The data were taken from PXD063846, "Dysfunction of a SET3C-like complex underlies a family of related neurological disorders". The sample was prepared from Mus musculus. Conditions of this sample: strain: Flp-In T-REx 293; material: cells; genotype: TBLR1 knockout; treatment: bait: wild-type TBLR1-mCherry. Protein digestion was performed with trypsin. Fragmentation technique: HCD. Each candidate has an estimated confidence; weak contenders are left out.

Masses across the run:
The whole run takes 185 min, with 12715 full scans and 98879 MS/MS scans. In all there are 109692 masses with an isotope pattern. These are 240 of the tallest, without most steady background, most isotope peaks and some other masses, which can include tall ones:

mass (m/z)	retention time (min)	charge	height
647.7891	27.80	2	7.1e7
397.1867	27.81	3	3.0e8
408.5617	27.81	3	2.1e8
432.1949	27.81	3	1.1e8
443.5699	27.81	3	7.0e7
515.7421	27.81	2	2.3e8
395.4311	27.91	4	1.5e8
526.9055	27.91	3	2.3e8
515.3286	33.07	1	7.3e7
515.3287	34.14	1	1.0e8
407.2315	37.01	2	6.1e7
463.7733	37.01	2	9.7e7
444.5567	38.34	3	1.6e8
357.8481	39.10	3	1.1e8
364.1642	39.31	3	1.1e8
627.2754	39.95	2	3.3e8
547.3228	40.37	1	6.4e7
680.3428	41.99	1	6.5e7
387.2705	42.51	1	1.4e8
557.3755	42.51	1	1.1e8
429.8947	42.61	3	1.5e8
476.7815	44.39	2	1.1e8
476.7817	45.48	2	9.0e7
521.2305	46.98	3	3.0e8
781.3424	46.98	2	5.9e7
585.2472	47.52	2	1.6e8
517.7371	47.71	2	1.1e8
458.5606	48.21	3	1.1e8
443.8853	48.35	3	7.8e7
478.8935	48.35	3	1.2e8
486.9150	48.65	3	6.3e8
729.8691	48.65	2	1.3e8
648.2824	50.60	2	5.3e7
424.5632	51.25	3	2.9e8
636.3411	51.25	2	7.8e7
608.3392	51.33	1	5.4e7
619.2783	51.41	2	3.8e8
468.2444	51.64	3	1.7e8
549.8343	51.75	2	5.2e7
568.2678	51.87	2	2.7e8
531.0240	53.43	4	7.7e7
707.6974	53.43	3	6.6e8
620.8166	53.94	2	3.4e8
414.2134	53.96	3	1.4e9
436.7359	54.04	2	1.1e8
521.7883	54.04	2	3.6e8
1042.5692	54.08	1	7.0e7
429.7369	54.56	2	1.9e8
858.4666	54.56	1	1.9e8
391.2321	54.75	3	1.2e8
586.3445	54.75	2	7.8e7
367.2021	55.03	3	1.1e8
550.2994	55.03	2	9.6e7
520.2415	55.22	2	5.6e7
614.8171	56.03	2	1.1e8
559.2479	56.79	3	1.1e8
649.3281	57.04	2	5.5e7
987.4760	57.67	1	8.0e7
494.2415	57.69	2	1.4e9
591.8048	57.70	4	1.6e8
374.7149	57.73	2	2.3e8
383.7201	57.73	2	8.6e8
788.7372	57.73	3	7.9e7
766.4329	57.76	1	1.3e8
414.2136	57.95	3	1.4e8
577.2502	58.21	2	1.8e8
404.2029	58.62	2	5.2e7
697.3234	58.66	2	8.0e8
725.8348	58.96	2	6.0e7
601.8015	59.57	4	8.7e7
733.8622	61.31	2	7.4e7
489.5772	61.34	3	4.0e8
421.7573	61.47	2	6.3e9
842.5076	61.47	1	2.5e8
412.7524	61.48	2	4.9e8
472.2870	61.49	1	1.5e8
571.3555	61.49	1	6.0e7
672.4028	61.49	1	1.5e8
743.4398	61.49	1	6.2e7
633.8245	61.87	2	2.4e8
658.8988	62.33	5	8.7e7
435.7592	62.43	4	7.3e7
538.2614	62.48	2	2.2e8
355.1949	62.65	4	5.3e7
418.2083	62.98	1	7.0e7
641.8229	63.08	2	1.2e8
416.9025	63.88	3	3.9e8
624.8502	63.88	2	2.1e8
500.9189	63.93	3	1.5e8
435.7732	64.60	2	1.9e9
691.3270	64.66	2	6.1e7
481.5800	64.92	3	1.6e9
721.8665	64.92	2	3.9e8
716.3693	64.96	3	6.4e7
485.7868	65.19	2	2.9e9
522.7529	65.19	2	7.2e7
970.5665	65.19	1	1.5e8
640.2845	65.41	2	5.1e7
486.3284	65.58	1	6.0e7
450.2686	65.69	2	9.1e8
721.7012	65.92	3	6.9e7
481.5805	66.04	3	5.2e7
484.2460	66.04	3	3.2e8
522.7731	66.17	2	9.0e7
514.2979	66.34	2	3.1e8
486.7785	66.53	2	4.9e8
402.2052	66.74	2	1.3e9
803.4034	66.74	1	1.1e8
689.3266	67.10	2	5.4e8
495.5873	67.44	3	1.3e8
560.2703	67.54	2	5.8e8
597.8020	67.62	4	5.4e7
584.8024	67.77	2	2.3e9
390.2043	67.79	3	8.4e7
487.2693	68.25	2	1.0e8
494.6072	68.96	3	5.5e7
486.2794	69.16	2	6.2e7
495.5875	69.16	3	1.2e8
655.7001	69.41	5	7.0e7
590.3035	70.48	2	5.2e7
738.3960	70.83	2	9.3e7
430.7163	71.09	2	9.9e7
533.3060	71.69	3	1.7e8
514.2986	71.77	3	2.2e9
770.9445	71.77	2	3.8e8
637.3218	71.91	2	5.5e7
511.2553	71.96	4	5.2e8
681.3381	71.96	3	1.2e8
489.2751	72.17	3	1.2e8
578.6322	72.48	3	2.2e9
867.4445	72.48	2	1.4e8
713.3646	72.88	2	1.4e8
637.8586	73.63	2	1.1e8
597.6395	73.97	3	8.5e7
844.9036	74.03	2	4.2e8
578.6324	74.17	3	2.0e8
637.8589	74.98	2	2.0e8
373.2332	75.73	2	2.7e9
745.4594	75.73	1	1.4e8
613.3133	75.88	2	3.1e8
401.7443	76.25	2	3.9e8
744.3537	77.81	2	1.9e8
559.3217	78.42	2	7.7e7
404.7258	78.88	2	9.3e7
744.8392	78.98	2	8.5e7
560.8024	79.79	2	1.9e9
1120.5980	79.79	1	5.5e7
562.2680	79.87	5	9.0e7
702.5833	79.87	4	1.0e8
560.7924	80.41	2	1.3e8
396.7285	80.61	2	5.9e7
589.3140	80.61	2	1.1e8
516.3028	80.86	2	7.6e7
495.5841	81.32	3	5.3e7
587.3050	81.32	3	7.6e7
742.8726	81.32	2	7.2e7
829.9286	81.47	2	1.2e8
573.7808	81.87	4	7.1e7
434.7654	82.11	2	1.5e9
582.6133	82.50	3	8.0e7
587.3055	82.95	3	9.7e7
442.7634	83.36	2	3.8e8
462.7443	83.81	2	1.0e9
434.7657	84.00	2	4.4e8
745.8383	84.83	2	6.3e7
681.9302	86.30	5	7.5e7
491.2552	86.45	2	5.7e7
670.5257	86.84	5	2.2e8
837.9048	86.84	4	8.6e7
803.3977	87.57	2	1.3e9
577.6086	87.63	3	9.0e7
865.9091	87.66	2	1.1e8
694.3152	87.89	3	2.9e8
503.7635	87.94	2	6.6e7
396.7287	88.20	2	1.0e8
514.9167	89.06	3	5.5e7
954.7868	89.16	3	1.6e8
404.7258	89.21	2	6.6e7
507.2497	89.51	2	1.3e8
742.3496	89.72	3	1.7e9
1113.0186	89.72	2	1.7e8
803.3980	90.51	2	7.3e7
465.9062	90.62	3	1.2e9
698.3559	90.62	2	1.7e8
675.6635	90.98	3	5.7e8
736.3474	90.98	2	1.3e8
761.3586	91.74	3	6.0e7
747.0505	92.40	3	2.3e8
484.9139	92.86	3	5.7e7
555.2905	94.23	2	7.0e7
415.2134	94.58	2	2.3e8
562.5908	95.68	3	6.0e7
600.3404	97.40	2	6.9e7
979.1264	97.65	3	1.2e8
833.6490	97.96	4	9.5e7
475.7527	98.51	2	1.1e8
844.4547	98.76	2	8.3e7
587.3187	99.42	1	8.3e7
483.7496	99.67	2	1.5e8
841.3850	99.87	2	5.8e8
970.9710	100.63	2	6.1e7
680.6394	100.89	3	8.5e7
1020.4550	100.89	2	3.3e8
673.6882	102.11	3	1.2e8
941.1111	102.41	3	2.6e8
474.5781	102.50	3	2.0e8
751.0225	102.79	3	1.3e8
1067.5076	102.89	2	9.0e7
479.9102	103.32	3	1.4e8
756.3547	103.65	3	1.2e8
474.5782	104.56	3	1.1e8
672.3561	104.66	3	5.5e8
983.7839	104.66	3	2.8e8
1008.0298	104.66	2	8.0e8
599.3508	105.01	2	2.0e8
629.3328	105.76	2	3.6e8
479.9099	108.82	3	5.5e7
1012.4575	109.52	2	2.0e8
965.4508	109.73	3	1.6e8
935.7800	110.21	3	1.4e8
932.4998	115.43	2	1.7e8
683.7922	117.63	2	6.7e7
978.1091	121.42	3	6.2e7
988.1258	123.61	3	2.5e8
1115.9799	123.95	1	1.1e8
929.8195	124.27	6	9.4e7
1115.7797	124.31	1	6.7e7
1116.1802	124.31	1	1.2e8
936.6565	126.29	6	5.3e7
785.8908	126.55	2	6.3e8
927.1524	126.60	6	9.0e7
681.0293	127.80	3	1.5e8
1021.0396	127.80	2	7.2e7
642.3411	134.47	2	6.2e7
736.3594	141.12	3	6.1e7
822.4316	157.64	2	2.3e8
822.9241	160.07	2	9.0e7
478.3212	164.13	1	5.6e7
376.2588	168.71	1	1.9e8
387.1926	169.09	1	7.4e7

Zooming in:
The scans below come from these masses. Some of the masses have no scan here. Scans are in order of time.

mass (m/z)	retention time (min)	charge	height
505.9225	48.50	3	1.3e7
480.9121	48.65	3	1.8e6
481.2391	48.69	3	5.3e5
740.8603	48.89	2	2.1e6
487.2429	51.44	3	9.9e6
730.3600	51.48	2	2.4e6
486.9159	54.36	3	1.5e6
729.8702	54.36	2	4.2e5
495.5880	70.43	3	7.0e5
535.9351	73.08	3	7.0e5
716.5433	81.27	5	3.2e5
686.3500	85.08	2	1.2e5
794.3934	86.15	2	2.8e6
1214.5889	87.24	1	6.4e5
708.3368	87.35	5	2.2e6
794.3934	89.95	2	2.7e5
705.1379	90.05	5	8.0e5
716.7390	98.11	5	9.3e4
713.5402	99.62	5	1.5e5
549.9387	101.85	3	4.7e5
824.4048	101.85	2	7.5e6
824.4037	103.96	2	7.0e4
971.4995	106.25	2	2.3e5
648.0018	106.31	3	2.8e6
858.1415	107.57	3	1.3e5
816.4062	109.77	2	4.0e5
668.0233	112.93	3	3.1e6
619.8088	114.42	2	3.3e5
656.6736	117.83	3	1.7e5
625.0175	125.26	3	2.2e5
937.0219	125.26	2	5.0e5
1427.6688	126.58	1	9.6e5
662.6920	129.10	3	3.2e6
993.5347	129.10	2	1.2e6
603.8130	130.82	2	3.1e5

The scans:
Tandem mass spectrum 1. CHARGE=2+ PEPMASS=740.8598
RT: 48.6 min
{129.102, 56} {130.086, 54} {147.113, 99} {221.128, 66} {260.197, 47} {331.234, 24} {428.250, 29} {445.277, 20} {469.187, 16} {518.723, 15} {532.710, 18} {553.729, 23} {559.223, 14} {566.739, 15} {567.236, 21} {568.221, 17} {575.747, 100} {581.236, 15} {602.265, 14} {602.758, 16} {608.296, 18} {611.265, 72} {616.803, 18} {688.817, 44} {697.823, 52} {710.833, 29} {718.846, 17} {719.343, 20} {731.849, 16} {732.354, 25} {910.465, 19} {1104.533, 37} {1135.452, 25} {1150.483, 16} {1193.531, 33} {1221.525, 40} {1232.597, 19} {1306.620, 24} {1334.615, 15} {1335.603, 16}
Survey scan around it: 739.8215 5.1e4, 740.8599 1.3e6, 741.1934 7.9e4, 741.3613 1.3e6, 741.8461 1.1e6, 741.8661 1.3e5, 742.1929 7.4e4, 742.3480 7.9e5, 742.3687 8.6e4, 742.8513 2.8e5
Proposed peptide: TFQGHTNEVNAIK + a sodium ion in place of a proton (+21.982 Da) (site open), probability 90%
Assignments:
y1-H2O: 129.102
y1-NH3: 130.086
y1: 147.113
a2: 221.128
y2: 260.197
y3: 331.234
y4-NH3: 428.250
y4: 445.277
b8²⁺: 469.187
b9²⁺: 518.723
b10-H2O²⁺: 566.739
b10-NH3²⁺: 567.236
b10²⁺: 575.747
b11-H2O²⁺: 602.265
b11-NH3²⁺: 602.758
y11-NH3²⁺: 608.296
b11²⁺: 611.265
y11²⁺: 616.803
p-H2O²⁺: 731.849
p-NH3²⁺: 732.354
y8: 910.465
y10: 1104.533
b10: 1150.483
a11: 1193.531
b11: 1221.525
y11: 1232.597
a12: 1306.620
b12: 1334.615

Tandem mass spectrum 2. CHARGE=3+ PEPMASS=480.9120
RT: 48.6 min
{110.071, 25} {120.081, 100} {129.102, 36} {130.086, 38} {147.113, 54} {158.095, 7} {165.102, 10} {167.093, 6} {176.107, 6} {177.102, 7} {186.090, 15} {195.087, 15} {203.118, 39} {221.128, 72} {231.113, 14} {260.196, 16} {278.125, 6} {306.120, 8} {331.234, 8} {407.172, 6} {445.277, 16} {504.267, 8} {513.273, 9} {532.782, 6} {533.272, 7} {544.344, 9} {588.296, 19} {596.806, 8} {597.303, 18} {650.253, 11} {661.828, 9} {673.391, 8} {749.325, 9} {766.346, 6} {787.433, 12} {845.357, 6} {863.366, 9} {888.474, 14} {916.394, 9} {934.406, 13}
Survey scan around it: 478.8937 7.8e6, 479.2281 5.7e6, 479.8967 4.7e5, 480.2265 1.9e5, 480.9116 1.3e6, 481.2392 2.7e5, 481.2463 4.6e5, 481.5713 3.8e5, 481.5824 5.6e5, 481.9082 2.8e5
Against scan 1, the neutral mass is about 39.99 Da lighter. Recurring here: scan 1's y1, y2, y3 and y4.
Proposed peptide: T(-h2o)FQGHTNEVNAIK, probability 65% or TFQGHT(-h2o)NEVNAIK, probability 10% or other, probability 25%
The fragments leave the site open.
Assignments for the leading candidate:
H immonium: 110.071
F immonium: 120.081
y1-H2O: 129.102
y1-NH3: 130.086
y1: 147.113
internal-GH-CO: 167.093
internal-GH: 195.087
a2: 203.118
b2: 231.113
y2: 260.196
y3: 331.234
y4: 445.277
y9-H2O²⁺: 504.267
y9²⁺: 513.273
y10-H2O²⁺: 532.782
y10-NH3²⁺: 533.272
y5: 544.344
y11-H2O²⁺: 596.806
y11-NH3²⁺: 597.303
y6: 673.391
y7: 787.433
y8: 888.474

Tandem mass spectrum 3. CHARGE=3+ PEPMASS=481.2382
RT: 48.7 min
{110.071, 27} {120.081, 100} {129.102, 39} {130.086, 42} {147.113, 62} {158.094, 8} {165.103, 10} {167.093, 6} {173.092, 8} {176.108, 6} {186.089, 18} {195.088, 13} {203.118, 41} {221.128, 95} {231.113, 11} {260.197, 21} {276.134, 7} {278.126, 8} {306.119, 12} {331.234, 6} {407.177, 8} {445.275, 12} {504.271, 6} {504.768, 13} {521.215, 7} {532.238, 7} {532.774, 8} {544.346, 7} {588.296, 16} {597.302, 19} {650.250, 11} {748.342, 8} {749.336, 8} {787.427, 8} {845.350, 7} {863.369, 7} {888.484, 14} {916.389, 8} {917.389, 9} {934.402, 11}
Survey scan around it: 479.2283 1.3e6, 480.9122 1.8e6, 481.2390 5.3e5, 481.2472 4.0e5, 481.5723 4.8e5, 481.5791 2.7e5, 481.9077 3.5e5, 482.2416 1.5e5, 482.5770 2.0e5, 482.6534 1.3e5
Proposed peptide: TFQ(-nh3)GHTNEVNAIK, probability 35% or other, probability 65%
Assignments:
H immonium: 110.071
F immonium: 120.081
y1-H2O: 129.102
y1-NH3: 130.086
y1: 147.113
internal-NA-CO: 158.094
internal-GH-CO: 167.093
internal-NA: 186.089
internal-GH: 195.088
a2: 221.128
b2-H2O: 231.113
y2: 260.197
internal-Q(-nh3)GH: 306.119
y3: 331.234
y4: 445.275
y9-H2O²⁺: 504.271
y9-NH3²⁺: 504.768
y10-H2O²⁺: 532.774
y5: 544.346
y11-H2O²⁺: 588.296
y11²⁺: 597.302
y7: 787.427
y8: 888.484

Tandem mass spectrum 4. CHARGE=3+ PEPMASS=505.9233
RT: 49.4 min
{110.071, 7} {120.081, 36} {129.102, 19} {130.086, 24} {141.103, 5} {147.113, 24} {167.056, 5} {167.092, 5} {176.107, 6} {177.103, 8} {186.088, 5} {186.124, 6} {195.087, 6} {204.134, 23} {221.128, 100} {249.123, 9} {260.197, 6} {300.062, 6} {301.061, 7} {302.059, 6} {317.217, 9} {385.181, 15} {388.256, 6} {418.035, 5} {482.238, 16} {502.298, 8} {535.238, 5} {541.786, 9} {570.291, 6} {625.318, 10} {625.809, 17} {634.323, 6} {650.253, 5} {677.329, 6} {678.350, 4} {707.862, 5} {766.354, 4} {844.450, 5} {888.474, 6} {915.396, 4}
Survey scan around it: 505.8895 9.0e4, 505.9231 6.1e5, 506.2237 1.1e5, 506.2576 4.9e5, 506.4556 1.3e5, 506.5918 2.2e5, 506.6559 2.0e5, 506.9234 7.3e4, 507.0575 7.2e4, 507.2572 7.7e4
Proposed peptide: unidentified

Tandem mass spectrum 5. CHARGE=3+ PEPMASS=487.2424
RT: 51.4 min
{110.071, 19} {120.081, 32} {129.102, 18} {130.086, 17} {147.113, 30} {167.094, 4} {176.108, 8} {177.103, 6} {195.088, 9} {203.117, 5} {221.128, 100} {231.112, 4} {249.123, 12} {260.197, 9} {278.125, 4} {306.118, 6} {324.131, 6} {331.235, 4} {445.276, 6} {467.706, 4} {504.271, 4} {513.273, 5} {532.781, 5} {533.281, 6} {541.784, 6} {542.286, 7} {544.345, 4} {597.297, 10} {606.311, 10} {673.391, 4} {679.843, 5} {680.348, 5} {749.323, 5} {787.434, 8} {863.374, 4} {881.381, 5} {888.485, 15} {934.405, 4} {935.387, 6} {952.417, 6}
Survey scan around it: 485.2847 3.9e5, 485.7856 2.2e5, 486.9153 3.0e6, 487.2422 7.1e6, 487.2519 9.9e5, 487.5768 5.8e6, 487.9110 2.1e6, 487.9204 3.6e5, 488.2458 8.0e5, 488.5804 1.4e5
Against scan 1, this peptide measures about 21.00 Da lighter. Shared peaks include scan 1's y1, y2, y3 and y4. Moved by the same mass, divided by the ion's charge: that scan's y11²⁺ to 606.311.
Proposed peptide: TFQ(deam)GHTNEVNAIK, probability 98%
Assignments:
H immonium: 110.071
F immonium: 120.081
y1-H2O: 129.102
y1-NH3: 130.086
y1: 147.113
internal-GH-CO: 167.094
internal-GH: 195.088
a2: 221.128
b2-H2O: 231.112
b2: 249.123
y2: 260.197
internal-Q(deam)GH: 324.131
y3: 331.235
y4: 445.276
y9-H2O²⁺: 504.271
y9²⁺: 513.273
y10-H2O²⁺: 532.781
y10-H2O²⁺ M+1: 533.281
y10²⁺: 541.784
y10²⁺ M+1: 542.286
y5: 544.345
y11-H2O²⁺: 597.297
y11²⁺: 606.311
y6: 673.391
y12²⁺: 679.843
y12²⁺ M+1: 680.348
y7: 787.434
y8: 888.485

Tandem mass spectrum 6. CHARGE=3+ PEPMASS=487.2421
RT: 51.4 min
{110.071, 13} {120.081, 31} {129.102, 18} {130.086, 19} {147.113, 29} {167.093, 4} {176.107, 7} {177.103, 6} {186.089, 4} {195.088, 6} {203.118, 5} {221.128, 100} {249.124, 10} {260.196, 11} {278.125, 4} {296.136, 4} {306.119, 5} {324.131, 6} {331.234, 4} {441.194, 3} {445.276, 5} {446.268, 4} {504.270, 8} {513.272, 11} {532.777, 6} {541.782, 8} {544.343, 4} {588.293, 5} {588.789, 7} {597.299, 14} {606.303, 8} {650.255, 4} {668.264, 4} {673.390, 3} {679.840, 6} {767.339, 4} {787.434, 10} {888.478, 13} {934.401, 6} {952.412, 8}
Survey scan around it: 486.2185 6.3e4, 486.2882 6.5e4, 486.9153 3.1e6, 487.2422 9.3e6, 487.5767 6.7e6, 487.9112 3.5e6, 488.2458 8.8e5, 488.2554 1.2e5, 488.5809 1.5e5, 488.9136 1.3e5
Same precursor as scan 5 and at about the same time. The peaks in common include that scan's y5, y6, y7, y8, y9²⁺, y10²⁺, y11²⁺ and y12²⁺.
Proposed peptide: TFQ(deam)GHTNEVNAIK, probability 99%
Assignments:
H immonium: 110.071
F immonium: 120.081
y1-H2O: 129.102
y1-NH3: 130.086
y1: 147.113
internal-GH-CO: 167.093
internal-GH: 195.088
a2: 221.128
b2: 249.124
y2: 260.196
internal-GHT-H2O: 278.125
internal-GHT: 296.136
internal-Q(deam)GH: 324.131
y3: 331.234
y4: 445.276
y9-H2O²⁺: 504.270
y9²⁺: 513.272
y10-H2O²⁺: 532.777
y10²⁺: 541.782
y5: 544.343
y11-H2O²⁺: 597.299
y11²⁺: 606.303
y6: 673.390
y12²⁺: 679.840
y7: 787.434
y8: 888.478

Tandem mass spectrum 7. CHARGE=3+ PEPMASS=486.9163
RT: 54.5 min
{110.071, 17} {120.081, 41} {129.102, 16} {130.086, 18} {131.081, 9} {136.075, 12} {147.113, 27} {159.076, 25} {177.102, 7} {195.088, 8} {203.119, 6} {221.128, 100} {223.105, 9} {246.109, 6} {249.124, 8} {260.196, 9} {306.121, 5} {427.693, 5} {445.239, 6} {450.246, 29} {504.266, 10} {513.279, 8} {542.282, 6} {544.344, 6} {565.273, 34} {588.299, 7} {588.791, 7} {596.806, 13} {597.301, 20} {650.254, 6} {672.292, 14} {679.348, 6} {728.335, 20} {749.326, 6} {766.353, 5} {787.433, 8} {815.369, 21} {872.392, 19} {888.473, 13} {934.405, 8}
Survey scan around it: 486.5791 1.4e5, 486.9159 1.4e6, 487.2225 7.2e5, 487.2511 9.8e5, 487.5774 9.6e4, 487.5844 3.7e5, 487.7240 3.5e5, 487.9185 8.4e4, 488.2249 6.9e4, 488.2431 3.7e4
Against scan 6, the neutral mass is about 0.98 Da lighter. The peaks in common include scan 6's b2, y1, y2, y5, y7, y8 and y9²⁺. Moved by the same mass, divided by the ion's charge: scan 6's y12²⁺ to 679.348.
Proposed peptide: TFQGHTNEVNAIK, probability 99%
Assignments:
H immonium: 110.071
F immonium: 120.081
y1-H2O: 129.102
y1-NH3: 130.086
y1: 147.113
internal-GH: 195.088
a2: 221.128
b2: 249.124
y2: 260.196
y9-H2O²⁺: 504.266
y9²⁺: 513.279
y5: 544.344
y11-H2O²⁺: 596.806
y11-NH3²⁺: 597.301
y12²⁺: 679.348
y7: 787.433
y8: 888.473

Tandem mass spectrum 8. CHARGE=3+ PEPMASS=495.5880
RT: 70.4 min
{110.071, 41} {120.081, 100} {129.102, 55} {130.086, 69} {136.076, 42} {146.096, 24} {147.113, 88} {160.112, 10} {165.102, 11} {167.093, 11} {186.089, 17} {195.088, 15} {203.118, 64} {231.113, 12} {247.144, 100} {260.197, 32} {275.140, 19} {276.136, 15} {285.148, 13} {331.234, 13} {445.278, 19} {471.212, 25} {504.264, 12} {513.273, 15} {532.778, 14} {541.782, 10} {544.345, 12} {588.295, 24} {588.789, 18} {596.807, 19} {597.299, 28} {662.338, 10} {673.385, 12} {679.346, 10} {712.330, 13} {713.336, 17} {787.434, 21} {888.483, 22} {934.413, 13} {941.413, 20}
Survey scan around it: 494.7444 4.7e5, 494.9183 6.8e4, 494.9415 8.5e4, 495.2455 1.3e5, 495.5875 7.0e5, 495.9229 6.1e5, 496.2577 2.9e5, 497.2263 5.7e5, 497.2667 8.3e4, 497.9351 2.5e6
Against scan 7, this peptide measures about 26.02 Da heavier. Recurring here: scan 7's y1, y2, y5, y7, y8, y9²⁺ and y12²⁺. Moved by the same mass: that scan's b2 to 275.140.
Proposed peptide: (+26)-TFQGHTNEVNAIK, probability 85% or other, probability 15%
Assignments:
H immonium: 110.071
F immonium: 120.081
y1-H2O: 129.102
y1-NH3: 130.086
y1: 147.113
internal-GH-CO: 167.093
internal-QG: 186.089
internal-GH: 195.088
a2: 247.144
y2: 260.197
b2: 275.140
internal-FQ: 276.136
y3: 331.234
y4: 445.278
b8²⁺: 471.212
y9-H2O²⁺: 504.264
y9²⁺: 513.273
y10-H2O²⁺: 532.778
y10²⁺: 541.782
y5: 544.345
y11-H2O²⁺: 596.807
y11-NH3²⁺: 597.299
y6: 673.385
y12²⁺: 679.346
y7: 787.434
y8: 888.483
b8: 941.413

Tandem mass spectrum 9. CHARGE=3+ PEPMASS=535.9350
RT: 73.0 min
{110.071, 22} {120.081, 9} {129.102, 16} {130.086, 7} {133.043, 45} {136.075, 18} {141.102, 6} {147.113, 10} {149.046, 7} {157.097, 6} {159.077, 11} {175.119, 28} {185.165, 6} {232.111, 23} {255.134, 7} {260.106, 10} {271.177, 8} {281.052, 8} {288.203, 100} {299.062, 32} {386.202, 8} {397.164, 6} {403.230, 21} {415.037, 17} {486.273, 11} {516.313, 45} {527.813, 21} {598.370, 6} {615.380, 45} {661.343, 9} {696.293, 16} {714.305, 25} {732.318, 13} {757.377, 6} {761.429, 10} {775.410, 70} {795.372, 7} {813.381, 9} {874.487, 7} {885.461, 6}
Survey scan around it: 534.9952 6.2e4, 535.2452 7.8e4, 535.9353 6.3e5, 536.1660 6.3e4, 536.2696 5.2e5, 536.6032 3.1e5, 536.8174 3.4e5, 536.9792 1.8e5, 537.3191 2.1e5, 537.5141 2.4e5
Proposed peptide: VGASASDGSVC(cam)VLDLR, probability 99%
Assignments:
a2: 129.102
C(cam) immonium: 133.043
b2: 157.097
internal-AS: 159.077
y1: 175.119
internal-VC(cam)-CO: 232.111
internal-VC(cam): 260.106
y2-NH3: 271.177
y2: 288.203
b5: 386.202
y3: 403.230
y4: 516.313
y5: 615.380
b9-H2O: 714.305
b9: 732.318
y6: 775.410
b10-H2O: 813.381
y7: 874.487

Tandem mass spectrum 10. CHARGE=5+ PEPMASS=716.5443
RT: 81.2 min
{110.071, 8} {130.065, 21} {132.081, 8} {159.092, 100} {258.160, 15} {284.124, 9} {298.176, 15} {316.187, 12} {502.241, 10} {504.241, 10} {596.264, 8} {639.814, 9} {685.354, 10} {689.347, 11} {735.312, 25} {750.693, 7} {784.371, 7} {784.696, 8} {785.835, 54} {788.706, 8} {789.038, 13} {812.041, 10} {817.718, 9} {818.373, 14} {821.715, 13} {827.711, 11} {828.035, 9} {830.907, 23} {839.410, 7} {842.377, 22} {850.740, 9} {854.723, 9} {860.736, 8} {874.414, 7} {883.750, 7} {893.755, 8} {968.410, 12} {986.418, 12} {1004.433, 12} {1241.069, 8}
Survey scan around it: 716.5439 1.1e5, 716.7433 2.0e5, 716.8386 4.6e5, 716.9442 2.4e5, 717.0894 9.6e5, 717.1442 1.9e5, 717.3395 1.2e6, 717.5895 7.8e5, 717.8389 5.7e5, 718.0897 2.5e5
Proposed peptide: (cam)-MLNHAPSVQIHDVPADLLTYDRTDEADAEER, probability 20% or MLNH(cam)APSVQIHDVPADLLTYDRTDEADAEER, probability 5% or MLNHAPSVQIH(cam)DVPADLLTYDRTDEADAEER, probability 5% or other, probability 70%
The fragments leave the site open.
Assignments for the leading candidate:
H immonium: 110.071
internal-PAD: 284.124
y4: 504.241
y10²⁺: 596.264
y12²⁺: 735.312
y13²⁺: 785.835
y14²⁺: 842.377

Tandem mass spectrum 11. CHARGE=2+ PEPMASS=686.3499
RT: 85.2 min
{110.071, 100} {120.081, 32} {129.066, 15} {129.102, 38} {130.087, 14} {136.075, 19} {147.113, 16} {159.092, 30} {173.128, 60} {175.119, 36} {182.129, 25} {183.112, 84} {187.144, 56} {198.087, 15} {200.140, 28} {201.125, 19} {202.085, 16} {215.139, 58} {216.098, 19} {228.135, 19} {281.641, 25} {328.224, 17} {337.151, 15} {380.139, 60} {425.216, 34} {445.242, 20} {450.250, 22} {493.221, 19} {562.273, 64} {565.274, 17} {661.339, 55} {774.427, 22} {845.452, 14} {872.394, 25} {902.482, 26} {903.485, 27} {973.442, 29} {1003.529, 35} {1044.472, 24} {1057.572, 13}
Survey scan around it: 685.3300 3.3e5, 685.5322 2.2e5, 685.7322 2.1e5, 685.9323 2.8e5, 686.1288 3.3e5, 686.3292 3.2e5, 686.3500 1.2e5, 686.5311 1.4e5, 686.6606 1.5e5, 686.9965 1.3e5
Proposed peptide: TLLATGSYDGFAR, probability 99%
Assignments:
F immonium: 120.081
Y immonium: 136.075
y1: 175.119
a2: 187.144
b2: 215.139
b3: 328.224
y4: 450.250
y5: 565.274
y8: 872.394
y9: 973.442
y10: 1044.472

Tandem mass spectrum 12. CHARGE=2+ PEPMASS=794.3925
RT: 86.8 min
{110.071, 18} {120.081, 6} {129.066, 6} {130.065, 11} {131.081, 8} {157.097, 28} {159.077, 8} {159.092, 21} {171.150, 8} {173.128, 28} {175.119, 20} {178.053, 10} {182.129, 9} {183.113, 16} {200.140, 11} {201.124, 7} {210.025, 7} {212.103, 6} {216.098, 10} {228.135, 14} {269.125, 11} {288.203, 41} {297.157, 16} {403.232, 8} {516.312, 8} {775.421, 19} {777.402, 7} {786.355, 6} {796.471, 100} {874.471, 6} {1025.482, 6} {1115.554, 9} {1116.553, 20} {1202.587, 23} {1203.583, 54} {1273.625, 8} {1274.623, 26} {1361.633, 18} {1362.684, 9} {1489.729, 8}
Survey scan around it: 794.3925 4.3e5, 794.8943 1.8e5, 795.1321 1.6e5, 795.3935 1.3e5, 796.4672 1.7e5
Against scan 9, the neutral mass is about 18.01 Da lighter. Shared peaks include that scan's b2, y1, y2, y3, y4, y6 and y7.
Proposed peptide: VGASASD(-h2o)GSVC(cam)VLDLR, probability 55% or VGASASDGS(-h2o)VC(cam)VLDLR, probability 30% or other, probability 15%
The fragments leave the site open.
Assignments for the leading candidate:
b2: 157.097
y1: 175.119
a3: 200.140
internal-GAS: 216.098
b3: 228.135
y2: 288.203
b4-H2O: 297.157
y3: 403.232
y4: 516.312
y6: 775.421
y7: 874.471
y10: 1115.554
y11: 1202.587
y12: 1273.625

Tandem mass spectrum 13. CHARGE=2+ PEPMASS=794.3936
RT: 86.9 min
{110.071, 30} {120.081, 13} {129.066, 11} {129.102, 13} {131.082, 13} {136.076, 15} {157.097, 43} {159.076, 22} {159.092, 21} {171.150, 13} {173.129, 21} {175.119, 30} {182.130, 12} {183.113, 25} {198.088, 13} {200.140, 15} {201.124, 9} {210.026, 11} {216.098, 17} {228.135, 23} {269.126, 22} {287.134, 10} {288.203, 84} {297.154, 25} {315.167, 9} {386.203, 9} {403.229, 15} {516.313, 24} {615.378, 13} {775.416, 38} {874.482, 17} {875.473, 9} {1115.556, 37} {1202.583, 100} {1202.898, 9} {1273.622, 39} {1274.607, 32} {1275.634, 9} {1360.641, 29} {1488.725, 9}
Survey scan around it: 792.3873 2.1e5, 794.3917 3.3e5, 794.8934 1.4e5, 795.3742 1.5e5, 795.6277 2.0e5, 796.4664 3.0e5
Against scan 9, this peptide measures about 18.01 Da lighter. Recurring here: that scan's b5, y1, y2, y3, y4, y5, y6 and y7.
Proposed peptide: VGASASD(-h2o)GSVC(cam)VLDLR, probability 55% or VGASASDGS(-h2o)VC(cam)VLDLR, probability 30%
The fragments leave the site open.
Assignments for the leading candidate:
internal-GA: 129.066
a2: 129.102
internal-AS-CO: 131.082
b2: 157.097
internal-AS: 159.076
y1: 175.119
internal-GAS-H2O: 198.088
a3: 200.140
internal-GAS: 216.098
b3: 228.135
internal-GASA: 287.134
y2: 288.203
b4-H2O: 297.154
b4: 315.167
b5: 386.203
y3: 403.229
y4: 516.313
y5: 615.378
y6: 775.416
y7: 874.482
y10: 1115.556
y11: 1202.583
y12: 1273.622
y13: 1360.641
y15: 1488.725

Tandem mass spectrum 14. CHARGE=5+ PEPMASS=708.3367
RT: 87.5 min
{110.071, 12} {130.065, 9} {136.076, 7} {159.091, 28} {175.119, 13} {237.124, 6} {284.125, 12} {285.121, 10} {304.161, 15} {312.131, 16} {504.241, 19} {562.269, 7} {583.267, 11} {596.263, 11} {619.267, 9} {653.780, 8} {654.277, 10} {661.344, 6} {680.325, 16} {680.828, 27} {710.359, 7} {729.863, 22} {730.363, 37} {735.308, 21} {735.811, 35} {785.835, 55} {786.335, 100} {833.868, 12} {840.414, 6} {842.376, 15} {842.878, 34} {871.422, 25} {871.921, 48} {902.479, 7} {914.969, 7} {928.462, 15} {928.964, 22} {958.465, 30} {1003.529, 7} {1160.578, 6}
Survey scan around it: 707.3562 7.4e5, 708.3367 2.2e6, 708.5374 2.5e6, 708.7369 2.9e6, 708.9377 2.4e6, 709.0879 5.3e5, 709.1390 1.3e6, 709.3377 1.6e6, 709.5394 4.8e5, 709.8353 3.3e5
Proposed peptide: M(ox)LNHAPSVQIHDVPADLLTYDRTDEADAEER, probability 90%
Assignments:
H immonium: 110.071
Y immonium: 136.076
y1: 175.119
internal-PAD: 284.125
y2: 304.161
y4: 504.241
b5: 583.267
y10²⁺: 596.263
y5: 619.267
y11²⁺: 653.780
y11²⁺ M+1: 654.277
b6: 680.325
b13²⁺: 729.863
b13²⁺ M+1: 730.363
y12²⁺: 735.308
y12²⁺ M+1: 735.811
y13²⁺: 785.835
y13²⁺ M+1: 786.335
y14-NH3²⁺: 833.868
y14²⁺: 842.376
b16²⁺: 871.422
b16²⁺ M+1: 871.921

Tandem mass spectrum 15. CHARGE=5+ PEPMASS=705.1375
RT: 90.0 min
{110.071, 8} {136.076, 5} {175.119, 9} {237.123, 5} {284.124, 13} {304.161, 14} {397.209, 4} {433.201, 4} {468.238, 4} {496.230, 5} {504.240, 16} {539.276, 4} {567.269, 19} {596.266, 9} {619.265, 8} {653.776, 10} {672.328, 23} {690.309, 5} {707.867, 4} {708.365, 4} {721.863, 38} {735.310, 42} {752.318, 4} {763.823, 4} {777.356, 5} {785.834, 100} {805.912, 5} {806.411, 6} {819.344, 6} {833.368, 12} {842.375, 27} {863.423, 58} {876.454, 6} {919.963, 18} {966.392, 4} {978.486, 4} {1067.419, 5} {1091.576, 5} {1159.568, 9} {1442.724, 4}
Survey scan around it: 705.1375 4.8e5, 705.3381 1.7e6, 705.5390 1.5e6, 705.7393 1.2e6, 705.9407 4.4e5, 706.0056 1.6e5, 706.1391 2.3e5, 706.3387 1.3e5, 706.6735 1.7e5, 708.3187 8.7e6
Compared with scan 14, the neutral mass is about 16.00 Da lighter. Recurring here: that scan's y2, y4, y5, y10²⁺, y11²⁺, y12²⁺, y13²⁺ and y14²⁺. Shifted by that mass, divided by the ion's charge: that scan's b5 to 567.269, b13²⁺ to 721.863, b16²⁺ to 863.423.
Proposed peptide: MLNHAPSVQIHDVPADLLTYDRTDEADAEER, probability 99%
Assignments:
H immonium: 110.071
Y immonium: 136.076
y1: 175.119
internal-PAD: 284.124
y2: 304.161
internal-PADL: 397.209
y3: 433.201
a4: 468.238
b4: 496.230
y4: 504.240
a5: 539.276
b5: 567.269
y10²⁺: 596.266
y5: 619.265
y11²⁺: 653.776
b12²⁺: 672.328
y6: 690.309
b13²⁺: 721.863
y12²⁺: 735.310
y13²⁺: 785.834
b15²⁺: 805.912
b15²⁺ M+1: 806.411
y7: 819.344
y14-H2O²⁺: 833.368
y14²⁺: 842.375
b16²⁺: 863.423
b17²⁺: 919.963
b9: 978.486
b10: 1091.576
b13: 1442.724

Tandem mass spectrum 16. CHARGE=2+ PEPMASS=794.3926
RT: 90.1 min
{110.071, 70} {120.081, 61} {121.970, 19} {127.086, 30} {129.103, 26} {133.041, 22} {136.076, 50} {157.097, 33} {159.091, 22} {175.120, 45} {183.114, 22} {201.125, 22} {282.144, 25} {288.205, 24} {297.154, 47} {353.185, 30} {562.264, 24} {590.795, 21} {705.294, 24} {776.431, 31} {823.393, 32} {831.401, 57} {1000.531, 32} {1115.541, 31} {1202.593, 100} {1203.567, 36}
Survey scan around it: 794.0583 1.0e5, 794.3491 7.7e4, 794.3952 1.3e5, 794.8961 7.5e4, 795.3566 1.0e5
Relative to scan 9, this peptide measures about 18.01 Da lighter. The peaks in common include that scan's b2, y1 and y2.
Proposed peptide: VGASASDGSVC(cam)VLD(-h2o)LR, probability 55% or VGASASDGS(-h2o)VC(cam)VLDLR, probability 30% or other, probability 15%
The fragments leave the site open.
Assignments for the leading candidate:
a2: 129.103
b2: 157.097
y1: 175.120
y2: 288.205
b4-H2O: 297.154
b10: 831.401
y9: 1000.531
y10: 1115.541
y11: 1202.593
b13: 1203.567

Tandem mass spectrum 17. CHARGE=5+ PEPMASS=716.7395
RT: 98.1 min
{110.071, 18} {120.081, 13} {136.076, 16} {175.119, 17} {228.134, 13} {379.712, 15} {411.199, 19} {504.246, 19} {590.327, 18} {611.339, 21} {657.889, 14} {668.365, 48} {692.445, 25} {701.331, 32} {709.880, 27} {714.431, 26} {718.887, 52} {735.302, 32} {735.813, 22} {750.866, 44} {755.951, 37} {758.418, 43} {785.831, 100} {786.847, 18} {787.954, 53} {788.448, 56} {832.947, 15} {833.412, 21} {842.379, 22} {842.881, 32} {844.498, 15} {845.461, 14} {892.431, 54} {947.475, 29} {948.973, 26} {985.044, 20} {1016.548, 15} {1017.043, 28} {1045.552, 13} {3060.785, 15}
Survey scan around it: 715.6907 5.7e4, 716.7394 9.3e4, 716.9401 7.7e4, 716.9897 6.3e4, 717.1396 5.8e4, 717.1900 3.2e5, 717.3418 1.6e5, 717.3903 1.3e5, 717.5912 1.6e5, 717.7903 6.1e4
Proposed peptide: none found

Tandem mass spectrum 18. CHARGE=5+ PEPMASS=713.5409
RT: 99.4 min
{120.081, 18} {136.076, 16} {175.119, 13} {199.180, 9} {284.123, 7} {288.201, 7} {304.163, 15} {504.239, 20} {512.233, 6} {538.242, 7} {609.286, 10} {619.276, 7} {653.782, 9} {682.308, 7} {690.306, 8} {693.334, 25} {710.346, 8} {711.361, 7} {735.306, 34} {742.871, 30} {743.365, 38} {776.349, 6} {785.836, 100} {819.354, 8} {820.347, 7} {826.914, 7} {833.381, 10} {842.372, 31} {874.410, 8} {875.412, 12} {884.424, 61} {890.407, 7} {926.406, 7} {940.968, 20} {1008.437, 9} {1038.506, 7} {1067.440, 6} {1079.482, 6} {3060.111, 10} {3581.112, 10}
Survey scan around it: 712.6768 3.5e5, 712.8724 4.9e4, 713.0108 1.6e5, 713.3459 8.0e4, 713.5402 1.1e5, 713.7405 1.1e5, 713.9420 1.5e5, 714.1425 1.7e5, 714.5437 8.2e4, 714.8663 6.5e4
Relative to scan 14, this peptide measures about 26.02 Da heavier. Shared peaks include scan 14's y1, y2, y4, y5, y11²⁺, y12²⁺, y13²⁺ and y14²⁺. Moved by the same mass, divided by the ion's charge: that scan's b5 to 609.286, b13²⁺ to 742.871, b16²⁺ to 884.424.
Proposed peptide: (+26)-M(ox)LNHAPSVQIHDVPADLLTYDRTDEADAEER, probability 75% or other, probability 25%
Assignments:
Y immonium: 136.076
y1: 175.119
internal-PAD: 284.123
y2: 304.163
y4: 504.239
b4: 538.242
b5: 609.286
y5: 619.276
y11²⁺: 653.782
y6: 690.306
b12²⁺: 693.334
y12²⁺: 735.306
b13²⁺: 742.871
b7-NH3: 776.349
y13²⁺: 785.836
y7: 819.354
b15²⁺: 826.914
y14-H2O²⁺: 833.381
y14²⁺: 842.372
b8-H2O: 874.410
b8-NH3: 875.412
b16²⁺: 884.424
y15-NH3²⁺: 890.407
b17²⁺: 940.968

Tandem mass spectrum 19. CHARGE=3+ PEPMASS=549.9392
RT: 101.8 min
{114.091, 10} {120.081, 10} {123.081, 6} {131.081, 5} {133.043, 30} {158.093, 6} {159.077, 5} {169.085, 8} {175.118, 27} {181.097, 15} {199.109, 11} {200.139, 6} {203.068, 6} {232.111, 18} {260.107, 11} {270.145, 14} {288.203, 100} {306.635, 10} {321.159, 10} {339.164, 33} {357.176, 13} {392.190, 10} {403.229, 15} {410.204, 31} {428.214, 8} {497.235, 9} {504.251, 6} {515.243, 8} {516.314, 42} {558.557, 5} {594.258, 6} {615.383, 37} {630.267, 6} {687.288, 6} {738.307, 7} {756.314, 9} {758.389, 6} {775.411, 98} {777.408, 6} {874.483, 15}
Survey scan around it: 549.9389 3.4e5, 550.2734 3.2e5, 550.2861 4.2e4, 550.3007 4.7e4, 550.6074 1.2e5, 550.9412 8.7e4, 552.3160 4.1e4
Compared with scan 9, the neutral mass is about 42.01 Da heavier. Shared peaks include scan 9's y1, y2, y3, y4, y5, y6 and y7. Shifted by that mass: scan 9's b2 to 199.109, b5 to 428.214.
Proposed peptide: (ac)-VGASASDGSVC(cam)VLDLR, probability 90%
Assignments:
a1: 114.091
internal-AS-CO: 131.081
C(cam) immonium: 133.043
y1-NH3: 158.093
internal-AS: 159.077
y1: 175.118
b2-H2O: 181.097
b2: 199.109
internal-SD: 203.068
internal-VC(cam)-CO: 232.111
internal-VC(cam): 260.107
b3: 270.145
y2: 288.203
b4-H2O: 339.164
b4: 357.176
y3: 403.229
b5-H2O: 410.204
b5: 428.214
b6-H2O: 497.235
b6: 515.243
y4: 516.314
y5: 615.383
b7: 630.267
b8: 687.288
b9-H2O: 756.314
y6-NH3: 758.389
y6: 775.411
y7: 874.483

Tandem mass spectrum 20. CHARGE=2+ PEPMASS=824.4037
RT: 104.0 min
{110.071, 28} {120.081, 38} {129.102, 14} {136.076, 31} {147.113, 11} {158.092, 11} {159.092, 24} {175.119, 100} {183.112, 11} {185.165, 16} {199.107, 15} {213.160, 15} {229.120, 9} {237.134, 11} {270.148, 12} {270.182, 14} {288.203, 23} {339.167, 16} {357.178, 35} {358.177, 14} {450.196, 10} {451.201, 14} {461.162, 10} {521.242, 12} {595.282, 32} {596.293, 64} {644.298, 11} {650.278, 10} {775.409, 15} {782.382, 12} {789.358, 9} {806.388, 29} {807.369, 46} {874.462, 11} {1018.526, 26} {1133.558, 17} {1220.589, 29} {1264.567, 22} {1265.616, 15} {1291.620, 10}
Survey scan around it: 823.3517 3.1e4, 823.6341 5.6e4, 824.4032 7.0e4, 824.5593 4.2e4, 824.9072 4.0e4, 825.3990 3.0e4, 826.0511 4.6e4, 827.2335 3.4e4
Same neutral mass as scan 19, at another charge, but 2 min later. Recurring here: that scan's b2, b3, b4, y1, y2 and y6.
Proposed peptide: (ac)-VGASASDGSVC(cam)VLDLR, probability 85% or other, probability 15%
Assignments:
y1-NH3: 158.092
y1: 175.119
b2: 199.107
b3: 270.148
y2: 288.203
b4-H2O: 339.167
b4: 357.178
y6: 775.409
y9: 1018.526
y10: 1133.558
y11: 1220.589
y12: 1291.620

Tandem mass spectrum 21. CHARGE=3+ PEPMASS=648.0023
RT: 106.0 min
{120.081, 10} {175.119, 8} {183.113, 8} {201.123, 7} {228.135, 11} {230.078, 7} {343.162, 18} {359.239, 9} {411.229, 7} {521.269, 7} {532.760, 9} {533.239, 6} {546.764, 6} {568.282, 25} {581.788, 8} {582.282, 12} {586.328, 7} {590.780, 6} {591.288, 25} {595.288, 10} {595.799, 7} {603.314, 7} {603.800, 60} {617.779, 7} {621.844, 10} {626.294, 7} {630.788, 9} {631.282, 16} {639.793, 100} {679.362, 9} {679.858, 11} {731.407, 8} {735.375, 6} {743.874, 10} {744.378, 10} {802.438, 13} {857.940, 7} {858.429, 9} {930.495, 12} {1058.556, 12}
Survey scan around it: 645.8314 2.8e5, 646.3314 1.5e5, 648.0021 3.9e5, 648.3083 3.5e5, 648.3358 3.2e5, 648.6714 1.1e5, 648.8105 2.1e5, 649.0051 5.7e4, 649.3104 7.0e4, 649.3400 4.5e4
Proposed peptide: LNDLEDALQQAKEDLAR, probability 99%
Assignments:
y1: 175.119
b2: 228.135
b3: 343.162
y3: 359.239
y9-NH3²⁺: 521.269
y10²⁺: 586.328
y5: 603.314
y11²⁺: 621.844
y12²⁺: 679.362
y12²⁺ M+1: 679.858
y6: 731.407
y13-NH3²⁺: 735.375
y13²⁺: 743.874
y13²⁺ M+1: 744.378
y7: 802.438
y15²⁺: 857.940
y8: 930.495
y9: 1058.556

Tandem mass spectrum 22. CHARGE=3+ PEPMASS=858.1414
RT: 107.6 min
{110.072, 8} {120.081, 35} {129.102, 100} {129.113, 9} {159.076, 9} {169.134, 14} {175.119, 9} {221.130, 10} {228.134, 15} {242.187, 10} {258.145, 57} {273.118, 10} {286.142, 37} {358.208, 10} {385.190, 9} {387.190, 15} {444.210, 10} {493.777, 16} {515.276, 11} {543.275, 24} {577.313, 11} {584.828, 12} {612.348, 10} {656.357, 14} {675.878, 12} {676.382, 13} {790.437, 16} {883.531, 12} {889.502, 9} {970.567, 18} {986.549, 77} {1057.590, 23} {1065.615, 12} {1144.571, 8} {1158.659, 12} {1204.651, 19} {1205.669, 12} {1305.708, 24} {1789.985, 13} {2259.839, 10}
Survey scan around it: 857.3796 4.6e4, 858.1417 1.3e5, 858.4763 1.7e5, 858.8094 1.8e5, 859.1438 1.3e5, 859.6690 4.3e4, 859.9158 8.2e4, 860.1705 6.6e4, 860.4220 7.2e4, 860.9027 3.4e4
Proposed peptide: (cam)-VETGVLKPGMVVTFAPVNVTTEVK, probability 75% or other, probability 25%
Assignments:
F immonium: 120.081
a1: 129.102
internal-TG: 159.076
internal-LK: 242.187
a2: 258.145
b2: 286.142
internal-PGMV: 385.190
b3: 387.190
b4: 444.210
y9²⁺: 493.777
b5: 543.275
y5: 577.313
b11²⁺: 584.828
b6: 656.357
b13-H2O²⁺: 675.878
y6: 676.382
y7: 790.437
y8: 889.502
y9: 986.549
y10: 1057.590
y11: 1204.651
y12: 1305.708

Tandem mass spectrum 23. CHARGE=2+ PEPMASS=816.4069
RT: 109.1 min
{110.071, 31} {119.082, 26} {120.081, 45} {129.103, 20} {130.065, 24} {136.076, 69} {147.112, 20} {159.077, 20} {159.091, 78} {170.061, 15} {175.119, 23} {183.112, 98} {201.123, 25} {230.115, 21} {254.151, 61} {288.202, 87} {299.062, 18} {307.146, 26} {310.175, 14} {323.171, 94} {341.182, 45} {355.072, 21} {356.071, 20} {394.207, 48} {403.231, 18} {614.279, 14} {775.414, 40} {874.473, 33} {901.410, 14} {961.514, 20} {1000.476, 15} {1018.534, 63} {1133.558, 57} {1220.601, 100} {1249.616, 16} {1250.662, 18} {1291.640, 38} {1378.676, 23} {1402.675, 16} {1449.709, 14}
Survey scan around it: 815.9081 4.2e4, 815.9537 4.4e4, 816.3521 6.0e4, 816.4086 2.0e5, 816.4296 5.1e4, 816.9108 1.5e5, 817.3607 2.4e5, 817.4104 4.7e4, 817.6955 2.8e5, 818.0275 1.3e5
Compared with scan 9, this peptide measures about 26.02 Da heavier. The peaks in common include scan 9's y1, y2, y3, y6 and y7. Shifted by that mass: scan 9's b2 to 183.112.
Proposed peptide: (+26)-VGASASDGSVC(cam)VLDLR, probability 90%
Assignments:
internal-AS: 159.077
y1: 175.119
b2: 183.112
internal-ASA: 230.115
b3: 254.151
y2: 288.202
b4-H2O: 323.171
b4: 341.182
b5-H2O: 394.207
y3: 403.231
b7: 614.279
y6: 775.414
y7: 874.473
y8: 961.514
y9: 1018.534
y10: 1133.558
y11: 1220.601
y12: 1291.640
y13: 1378.676
y14: 1449.709

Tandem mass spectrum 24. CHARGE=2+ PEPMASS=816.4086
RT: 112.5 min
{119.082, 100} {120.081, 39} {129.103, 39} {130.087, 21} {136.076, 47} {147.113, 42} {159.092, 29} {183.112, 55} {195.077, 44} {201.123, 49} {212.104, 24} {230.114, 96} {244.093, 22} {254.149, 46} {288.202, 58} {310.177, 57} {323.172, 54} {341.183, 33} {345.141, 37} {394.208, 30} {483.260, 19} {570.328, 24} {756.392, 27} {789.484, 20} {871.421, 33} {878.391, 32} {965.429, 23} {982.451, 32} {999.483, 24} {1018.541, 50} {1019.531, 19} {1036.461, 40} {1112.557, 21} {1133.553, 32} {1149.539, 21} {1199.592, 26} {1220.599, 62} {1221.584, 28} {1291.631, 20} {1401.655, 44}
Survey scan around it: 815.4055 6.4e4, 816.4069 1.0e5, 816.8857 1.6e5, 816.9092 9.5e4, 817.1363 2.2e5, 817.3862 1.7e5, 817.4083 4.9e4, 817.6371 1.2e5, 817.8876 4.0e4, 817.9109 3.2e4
Proposed peptide: (+26)-VGASASDGSVC(cam)VLDLR, probability 40% or other, probability 60%
Assignments:
b2: 183.112
internal-ASA-H2O: 212.104
internal-ASA: 230.114
b3: 254.149
y2: 288.202
b4-H2O: 323.172
b4: 341.183
b5-H2O: 394.208
y9: 1018.541
y10: 1133.553
y11: 1220.599
y12: 1291.631

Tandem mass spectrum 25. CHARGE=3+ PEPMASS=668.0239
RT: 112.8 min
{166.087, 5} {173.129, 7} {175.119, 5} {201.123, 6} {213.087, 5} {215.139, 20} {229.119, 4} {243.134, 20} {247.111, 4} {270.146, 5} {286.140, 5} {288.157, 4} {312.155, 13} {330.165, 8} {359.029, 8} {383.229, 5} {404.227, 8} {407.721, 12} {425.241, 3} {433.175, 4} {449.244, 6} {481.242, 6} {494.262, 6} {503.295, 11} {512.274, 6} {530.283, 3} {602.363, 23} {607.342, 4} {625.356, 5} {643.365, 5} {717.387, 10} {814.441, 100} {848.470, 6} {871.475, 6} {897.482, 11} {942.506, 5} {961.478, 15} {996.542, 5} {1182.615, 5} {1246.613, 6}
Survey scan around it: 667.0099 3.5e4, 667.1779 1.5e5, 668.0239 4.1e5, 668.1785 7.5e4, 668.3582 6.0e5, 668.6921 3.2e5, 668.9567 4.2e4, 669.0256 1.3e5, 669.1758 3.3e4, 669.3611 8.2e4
Proposed peptide: IESLSLIDAVM(ox)PDVVQTR, probability 99%
Assignments:
internal-SL-CO: 173.129
y1: 175.119
internal-SL: 201.123
internal-PD: 213.087
a2: 215.139
internal-ID: 229.119
b2: 243.134
internal-VM(ox): 247.111
internal-SLS-H2O: 270.146
internal-DAV: 286.140
internal-SLS: 288.157
b3-H2O: 312.155
b3: 330.165
y3: 404.227
y7²⁺: 407.721
b4-H2O: 425.241
internal-DAVM(ox): 433.175
y8-CH4SO²⁺: 449.244
y8²⁺: 481.242
y4: 503.295
b5-H2O: 512.274
b5: 530.283
y5: 602.363
b6-H2O: 625.356
b6: 643.365
y6: 717.387
y7: 814.441
b8: 871.475
y8-CH4SO: 897.482
b9: 942.506
y8: 961.478
y9-CH4SO: 996.542
y11-CH4SO: 1182.615
y11: 1246.613

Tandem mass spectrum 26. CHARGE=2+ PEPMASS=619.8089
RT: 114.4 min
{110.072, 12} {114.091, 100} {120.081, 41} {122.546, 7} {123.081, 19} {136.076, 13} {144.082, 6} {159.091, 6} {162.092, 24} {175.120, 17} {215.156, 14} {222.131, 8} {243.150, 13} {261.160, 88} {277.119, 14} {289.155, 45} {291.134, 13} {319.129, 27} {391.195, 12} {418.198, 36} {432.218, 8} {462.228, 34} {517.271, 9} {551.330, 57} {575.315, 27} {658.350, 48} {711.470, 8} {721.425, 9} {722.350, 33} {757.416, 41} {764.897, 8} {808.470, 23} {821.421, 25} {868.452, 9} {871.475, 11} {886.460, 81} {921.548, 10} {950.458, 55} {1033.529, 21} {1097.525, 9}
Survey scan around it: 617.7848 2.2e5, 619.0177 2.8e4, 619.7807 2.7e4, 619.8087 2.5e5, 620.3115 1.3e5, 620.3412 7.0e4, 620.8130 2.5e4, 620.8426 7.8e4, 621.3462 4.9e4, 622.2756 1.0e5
Proposed peptide: (ac)-VFEVM(ox)LATDR, probability 85% or other, probability 15%
Assignments:
a1: 114.091
F immonium: 120.081
y1: 175.120
a2: 261.160
internal-FE: 277.119
b2: 289.155
y3: 391.195
b3: 418.198
y4: 462.228
b4: 517.271
y5: 575.315
y6-CH4SO: 658.350
y6: 722.350
y7-CH4SO: 757.416
y7: 821.421
y8-CH4SO: 886.460
y8: 950.458
y9-CH4SO: 1033.529
y9: 1097.525

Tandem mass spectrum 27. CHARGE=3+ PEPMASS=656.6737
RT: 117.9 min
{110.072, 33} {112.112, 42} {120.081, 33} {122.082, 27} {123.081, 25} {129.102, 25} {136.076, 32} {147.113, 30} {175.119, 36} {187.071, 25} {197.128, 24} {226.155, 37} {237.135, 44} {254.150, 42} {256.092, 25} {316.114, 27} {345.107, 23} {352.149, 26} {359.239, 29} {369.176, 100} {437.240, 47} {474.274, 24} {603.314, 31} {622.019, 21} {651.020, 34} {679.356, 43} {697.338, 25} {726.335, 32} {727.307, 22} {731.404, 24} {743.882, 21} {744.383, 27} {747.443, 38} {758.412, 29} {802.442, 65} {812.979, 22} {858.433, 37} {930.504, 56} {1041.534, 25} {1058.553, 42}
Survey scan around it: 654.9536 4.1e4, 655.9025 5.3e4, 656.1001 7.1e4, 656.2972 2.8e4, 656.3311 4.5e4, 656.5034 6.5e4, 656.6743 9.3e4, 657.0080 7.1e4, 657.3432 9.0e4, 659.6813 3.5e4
Compared with scan 21, this peptide measures about 26.01 Da heavier. Recurring here: that scan's y3, y5, y6, y7, y8, y9, y12²⁺ and y13²⁺. Moved by the same mass: scan 21's b2 to 254.150, b3 to 369.176.
Proposed peptide: (+26)-LNDLEDALQQAKEDLAR, probability 85% or other, probability 15%
Assignments:
a1: 112.112
y1: 175.119
internal-DA: 187.071
a2: 226.155
b2: 254.150
internal-EDA: 316.114
b3-NH3: 352.149
y3: 359.239
b3: 369.176
y4: 474.274
y5: 603.314
y12²⁺: 679.356
b6: 726.335
y6: 731.404
y13²⁺: 743.882
y13²⁺ M+1: 744.383
y7: 802.442
y8: 930.504
y9-NH3: 1041.534
y9: 1058.553

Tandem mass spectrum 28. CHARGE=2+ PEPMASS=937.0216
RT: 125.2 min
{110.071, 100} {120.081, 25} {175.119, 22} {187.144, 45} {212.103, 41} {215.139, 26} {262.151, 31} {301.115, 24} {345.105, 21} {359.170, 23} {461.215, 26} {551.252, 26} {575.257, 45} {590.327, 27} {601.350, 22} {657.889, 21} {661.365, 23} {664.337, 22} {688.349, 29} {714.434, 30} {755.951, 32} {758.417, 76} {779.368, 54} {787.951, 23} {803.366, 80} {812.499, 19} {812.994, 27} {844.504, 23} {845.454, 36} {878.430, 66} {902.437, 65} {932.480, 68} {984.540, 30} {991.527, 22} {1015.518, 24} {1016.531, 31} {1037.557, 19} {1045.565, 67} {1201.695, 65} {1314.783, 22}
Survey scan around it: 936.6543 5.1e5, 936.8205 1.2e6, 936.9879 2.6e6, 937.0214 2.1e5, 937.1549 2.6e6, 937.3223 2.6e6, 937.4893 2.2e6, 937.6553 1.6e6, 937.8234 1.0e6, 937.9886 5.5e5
Proposed peptide: NDIMLIKLSSPATLNSR, probability 90%
Assignments:
y1: 175.119
y2: 262.151
y3-NH3: 359.170
y5: 590.327
y6: 661.365
y7: 758.417
y8: 845.454
y9: 932.480
y10: 1045.565

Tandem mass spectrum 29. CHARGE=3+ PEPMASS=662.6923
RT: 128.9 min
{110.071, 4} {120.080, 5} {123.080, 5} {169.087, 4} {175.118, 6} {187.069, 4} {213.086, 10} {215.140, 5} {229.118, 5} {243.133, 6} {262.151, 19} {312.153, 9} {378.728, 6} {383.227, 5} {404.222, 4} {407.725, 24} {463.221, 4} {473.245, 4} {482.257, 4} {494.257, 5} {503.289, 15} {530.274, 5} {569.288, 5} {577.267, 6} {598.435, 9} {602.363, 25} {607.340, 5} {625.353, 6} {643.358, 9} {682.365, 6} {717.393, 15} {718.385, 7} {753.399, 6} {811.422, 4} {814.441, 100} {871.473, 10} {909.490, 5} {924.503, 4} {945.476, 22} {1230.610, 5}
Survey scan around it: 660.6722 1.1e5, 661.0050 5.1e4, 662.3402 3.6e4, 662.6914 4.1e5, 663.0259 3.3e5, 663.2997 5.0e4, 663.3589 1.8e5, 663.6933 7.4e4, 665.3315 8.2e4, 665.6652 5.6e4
Relative to scan 25, this peptide measures about 15.99 Da lighter. Shared peaks include scan 25's b8, y1, y3, y4, y5, y6, y7 and y7²⁺. Moved by the same mass, divided by the ion's charge: that scan's y8 to 945.476, y8²⁺ to 473.245, y11 to 1230.610.
Proposed peptide: IESLSLIDAVMPDVVQTR, probability 99%
Assignments:
y1: 175.118
internal-DA: 187.069
internal-PD: 213.086
a2: 215.140
internal-ID: 229.118
b2: 243.133
b3-H2O: 312.153
y3: 404.222
y7²⁺: 407.725
y8²⁺: 473.245
y4: 503.289
b5: 530.274
y5: 602.363
b6-H2O: 625.353
b6: 643.358
y6: 717.393
y7: 814.441
b8: 871.473
b9-H2O: 924.503
y8: 945.476
y11: 1230.610

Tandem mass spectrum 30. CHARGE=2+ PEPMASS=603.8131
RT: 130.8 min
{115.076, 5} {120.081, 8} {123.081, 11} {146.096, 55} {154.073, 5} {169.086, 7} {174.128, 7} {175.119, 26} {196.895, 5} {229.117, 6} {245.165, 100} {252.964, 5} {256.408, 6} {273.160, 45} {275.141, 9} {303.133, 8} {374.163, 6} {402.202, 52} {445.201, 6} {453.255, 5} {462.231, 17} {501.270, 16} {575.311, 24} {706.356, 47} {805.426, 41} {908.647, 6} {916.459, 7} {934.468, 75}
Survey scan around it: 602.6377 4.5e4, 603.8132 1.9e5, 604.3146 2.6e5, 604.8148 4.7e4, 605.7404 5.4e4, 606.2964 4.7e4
Compared with scan 26, this peptide measures about 31.99 Da lighter. Recurring here: that scan's y1, y4 and y5.
Proposed peptide: (+26)-VFEVMLATDR, probability 85% or other, probability 15%
Assignments:
F immonium: 120.081
y1: 175.119
internal-EV: 229.117
a2: 245.165
b2: 273.160
y3-NH3: 374.163
b3: 402.202
y4-NH3: 445.201
y4: 462.231
b4: 501.270
y5: 575.311
y6: 706.356
y7: 805.426
y8-H2O: 916.459
y8: 934.468

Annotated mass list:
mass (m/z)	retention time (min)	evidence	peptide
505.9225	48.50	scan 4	unknown
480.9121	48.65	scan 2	T(-h2o)FQGHTNEVNAIK (uncertain)
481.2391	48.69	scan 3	TFQ(-nh3)GHTNEVNAIK (only a guess)
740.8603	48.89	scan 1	TFQGHTNEVNAIK + a sodium ion in place of a proton (+21.982 Da) (site open)
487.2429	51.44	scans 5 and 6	TFQ(deam)GHTNEVNAIK
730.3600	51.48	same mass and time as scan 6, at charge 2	TFQ(deam)GHTNEVNAIK
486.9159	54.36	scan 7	TFQGHTNEVNAIK
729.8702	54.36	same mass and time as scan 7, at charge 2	TFQGHTNEVNAIK
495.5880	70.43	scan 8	(+26)-TFQGHTNEVNAIK
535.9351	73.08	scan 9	VGASASDGSVC(cam)VLDLR
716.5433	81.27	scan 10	(cam)-MLNHAPSVQIHDVPADLLTYDRTDEADAEER (only a guess)
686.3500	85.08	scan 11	TLLATGSYDGFAR
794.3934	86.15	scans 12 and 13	VGASASD(-h2o)GSVC(cam)VLDLR (site uncertain)
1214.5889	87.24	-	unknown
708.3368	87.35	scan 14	M(ox)LNHAPSVQIHDVPADLLTYDRTDEADAEER
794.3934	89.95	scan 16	VGASASDGSVC(cam)VLD(-h2o)LR (site uncertain)
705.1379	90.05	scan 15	MLNHAPSVQIHDVPADLLTYDRTDEADAEER
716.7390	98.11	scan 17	unknown
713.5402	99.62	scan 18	(+26)-M(ox)LNHAPSVQIHDVPADLLTYDRTDEADAEER (uncertain)
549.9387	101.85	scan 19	(ac)-VGASASDGSVC(cam)VLDLR
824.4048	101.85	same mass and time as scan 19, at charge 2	(ac)-VGASASDGSVC(cam)VLDLR
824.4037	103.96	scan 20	(ac)-VGASASDGSVC(cam)VLDLR
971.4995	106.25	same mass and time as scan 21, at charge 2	LNDLEDALQQAKEDLAR
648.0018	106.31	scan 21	LNDLEDALQQAKEDLAR
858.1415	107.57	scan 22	(cam)-VETGVLKPGMVVTFAPVNVTTEVK (uncertain)
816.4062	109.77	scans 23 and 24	(+26)-VGASASDGSVC(cam)VLDLR
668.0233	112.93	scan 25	IESLSLIDAVM(ox)PDVVQTR
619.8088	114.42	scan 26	(ac)-VFEVM(ox)LATDR
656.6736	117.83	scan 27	(+26)-LNDLEDALQQAKEDLAR
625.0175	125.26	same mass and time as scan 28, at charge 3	NDIMLIKLSSPATLNSR
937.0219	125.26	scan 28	NDIMLIKLSSPATLNSR
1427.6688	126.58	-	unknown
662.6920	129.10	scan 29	IESLSLIDAVMPDVVQTR
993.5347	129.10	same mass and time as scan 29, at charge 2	IESLSLIDAVMPDVVQTR
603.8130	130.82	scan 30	(+26)-VFEVMLATDR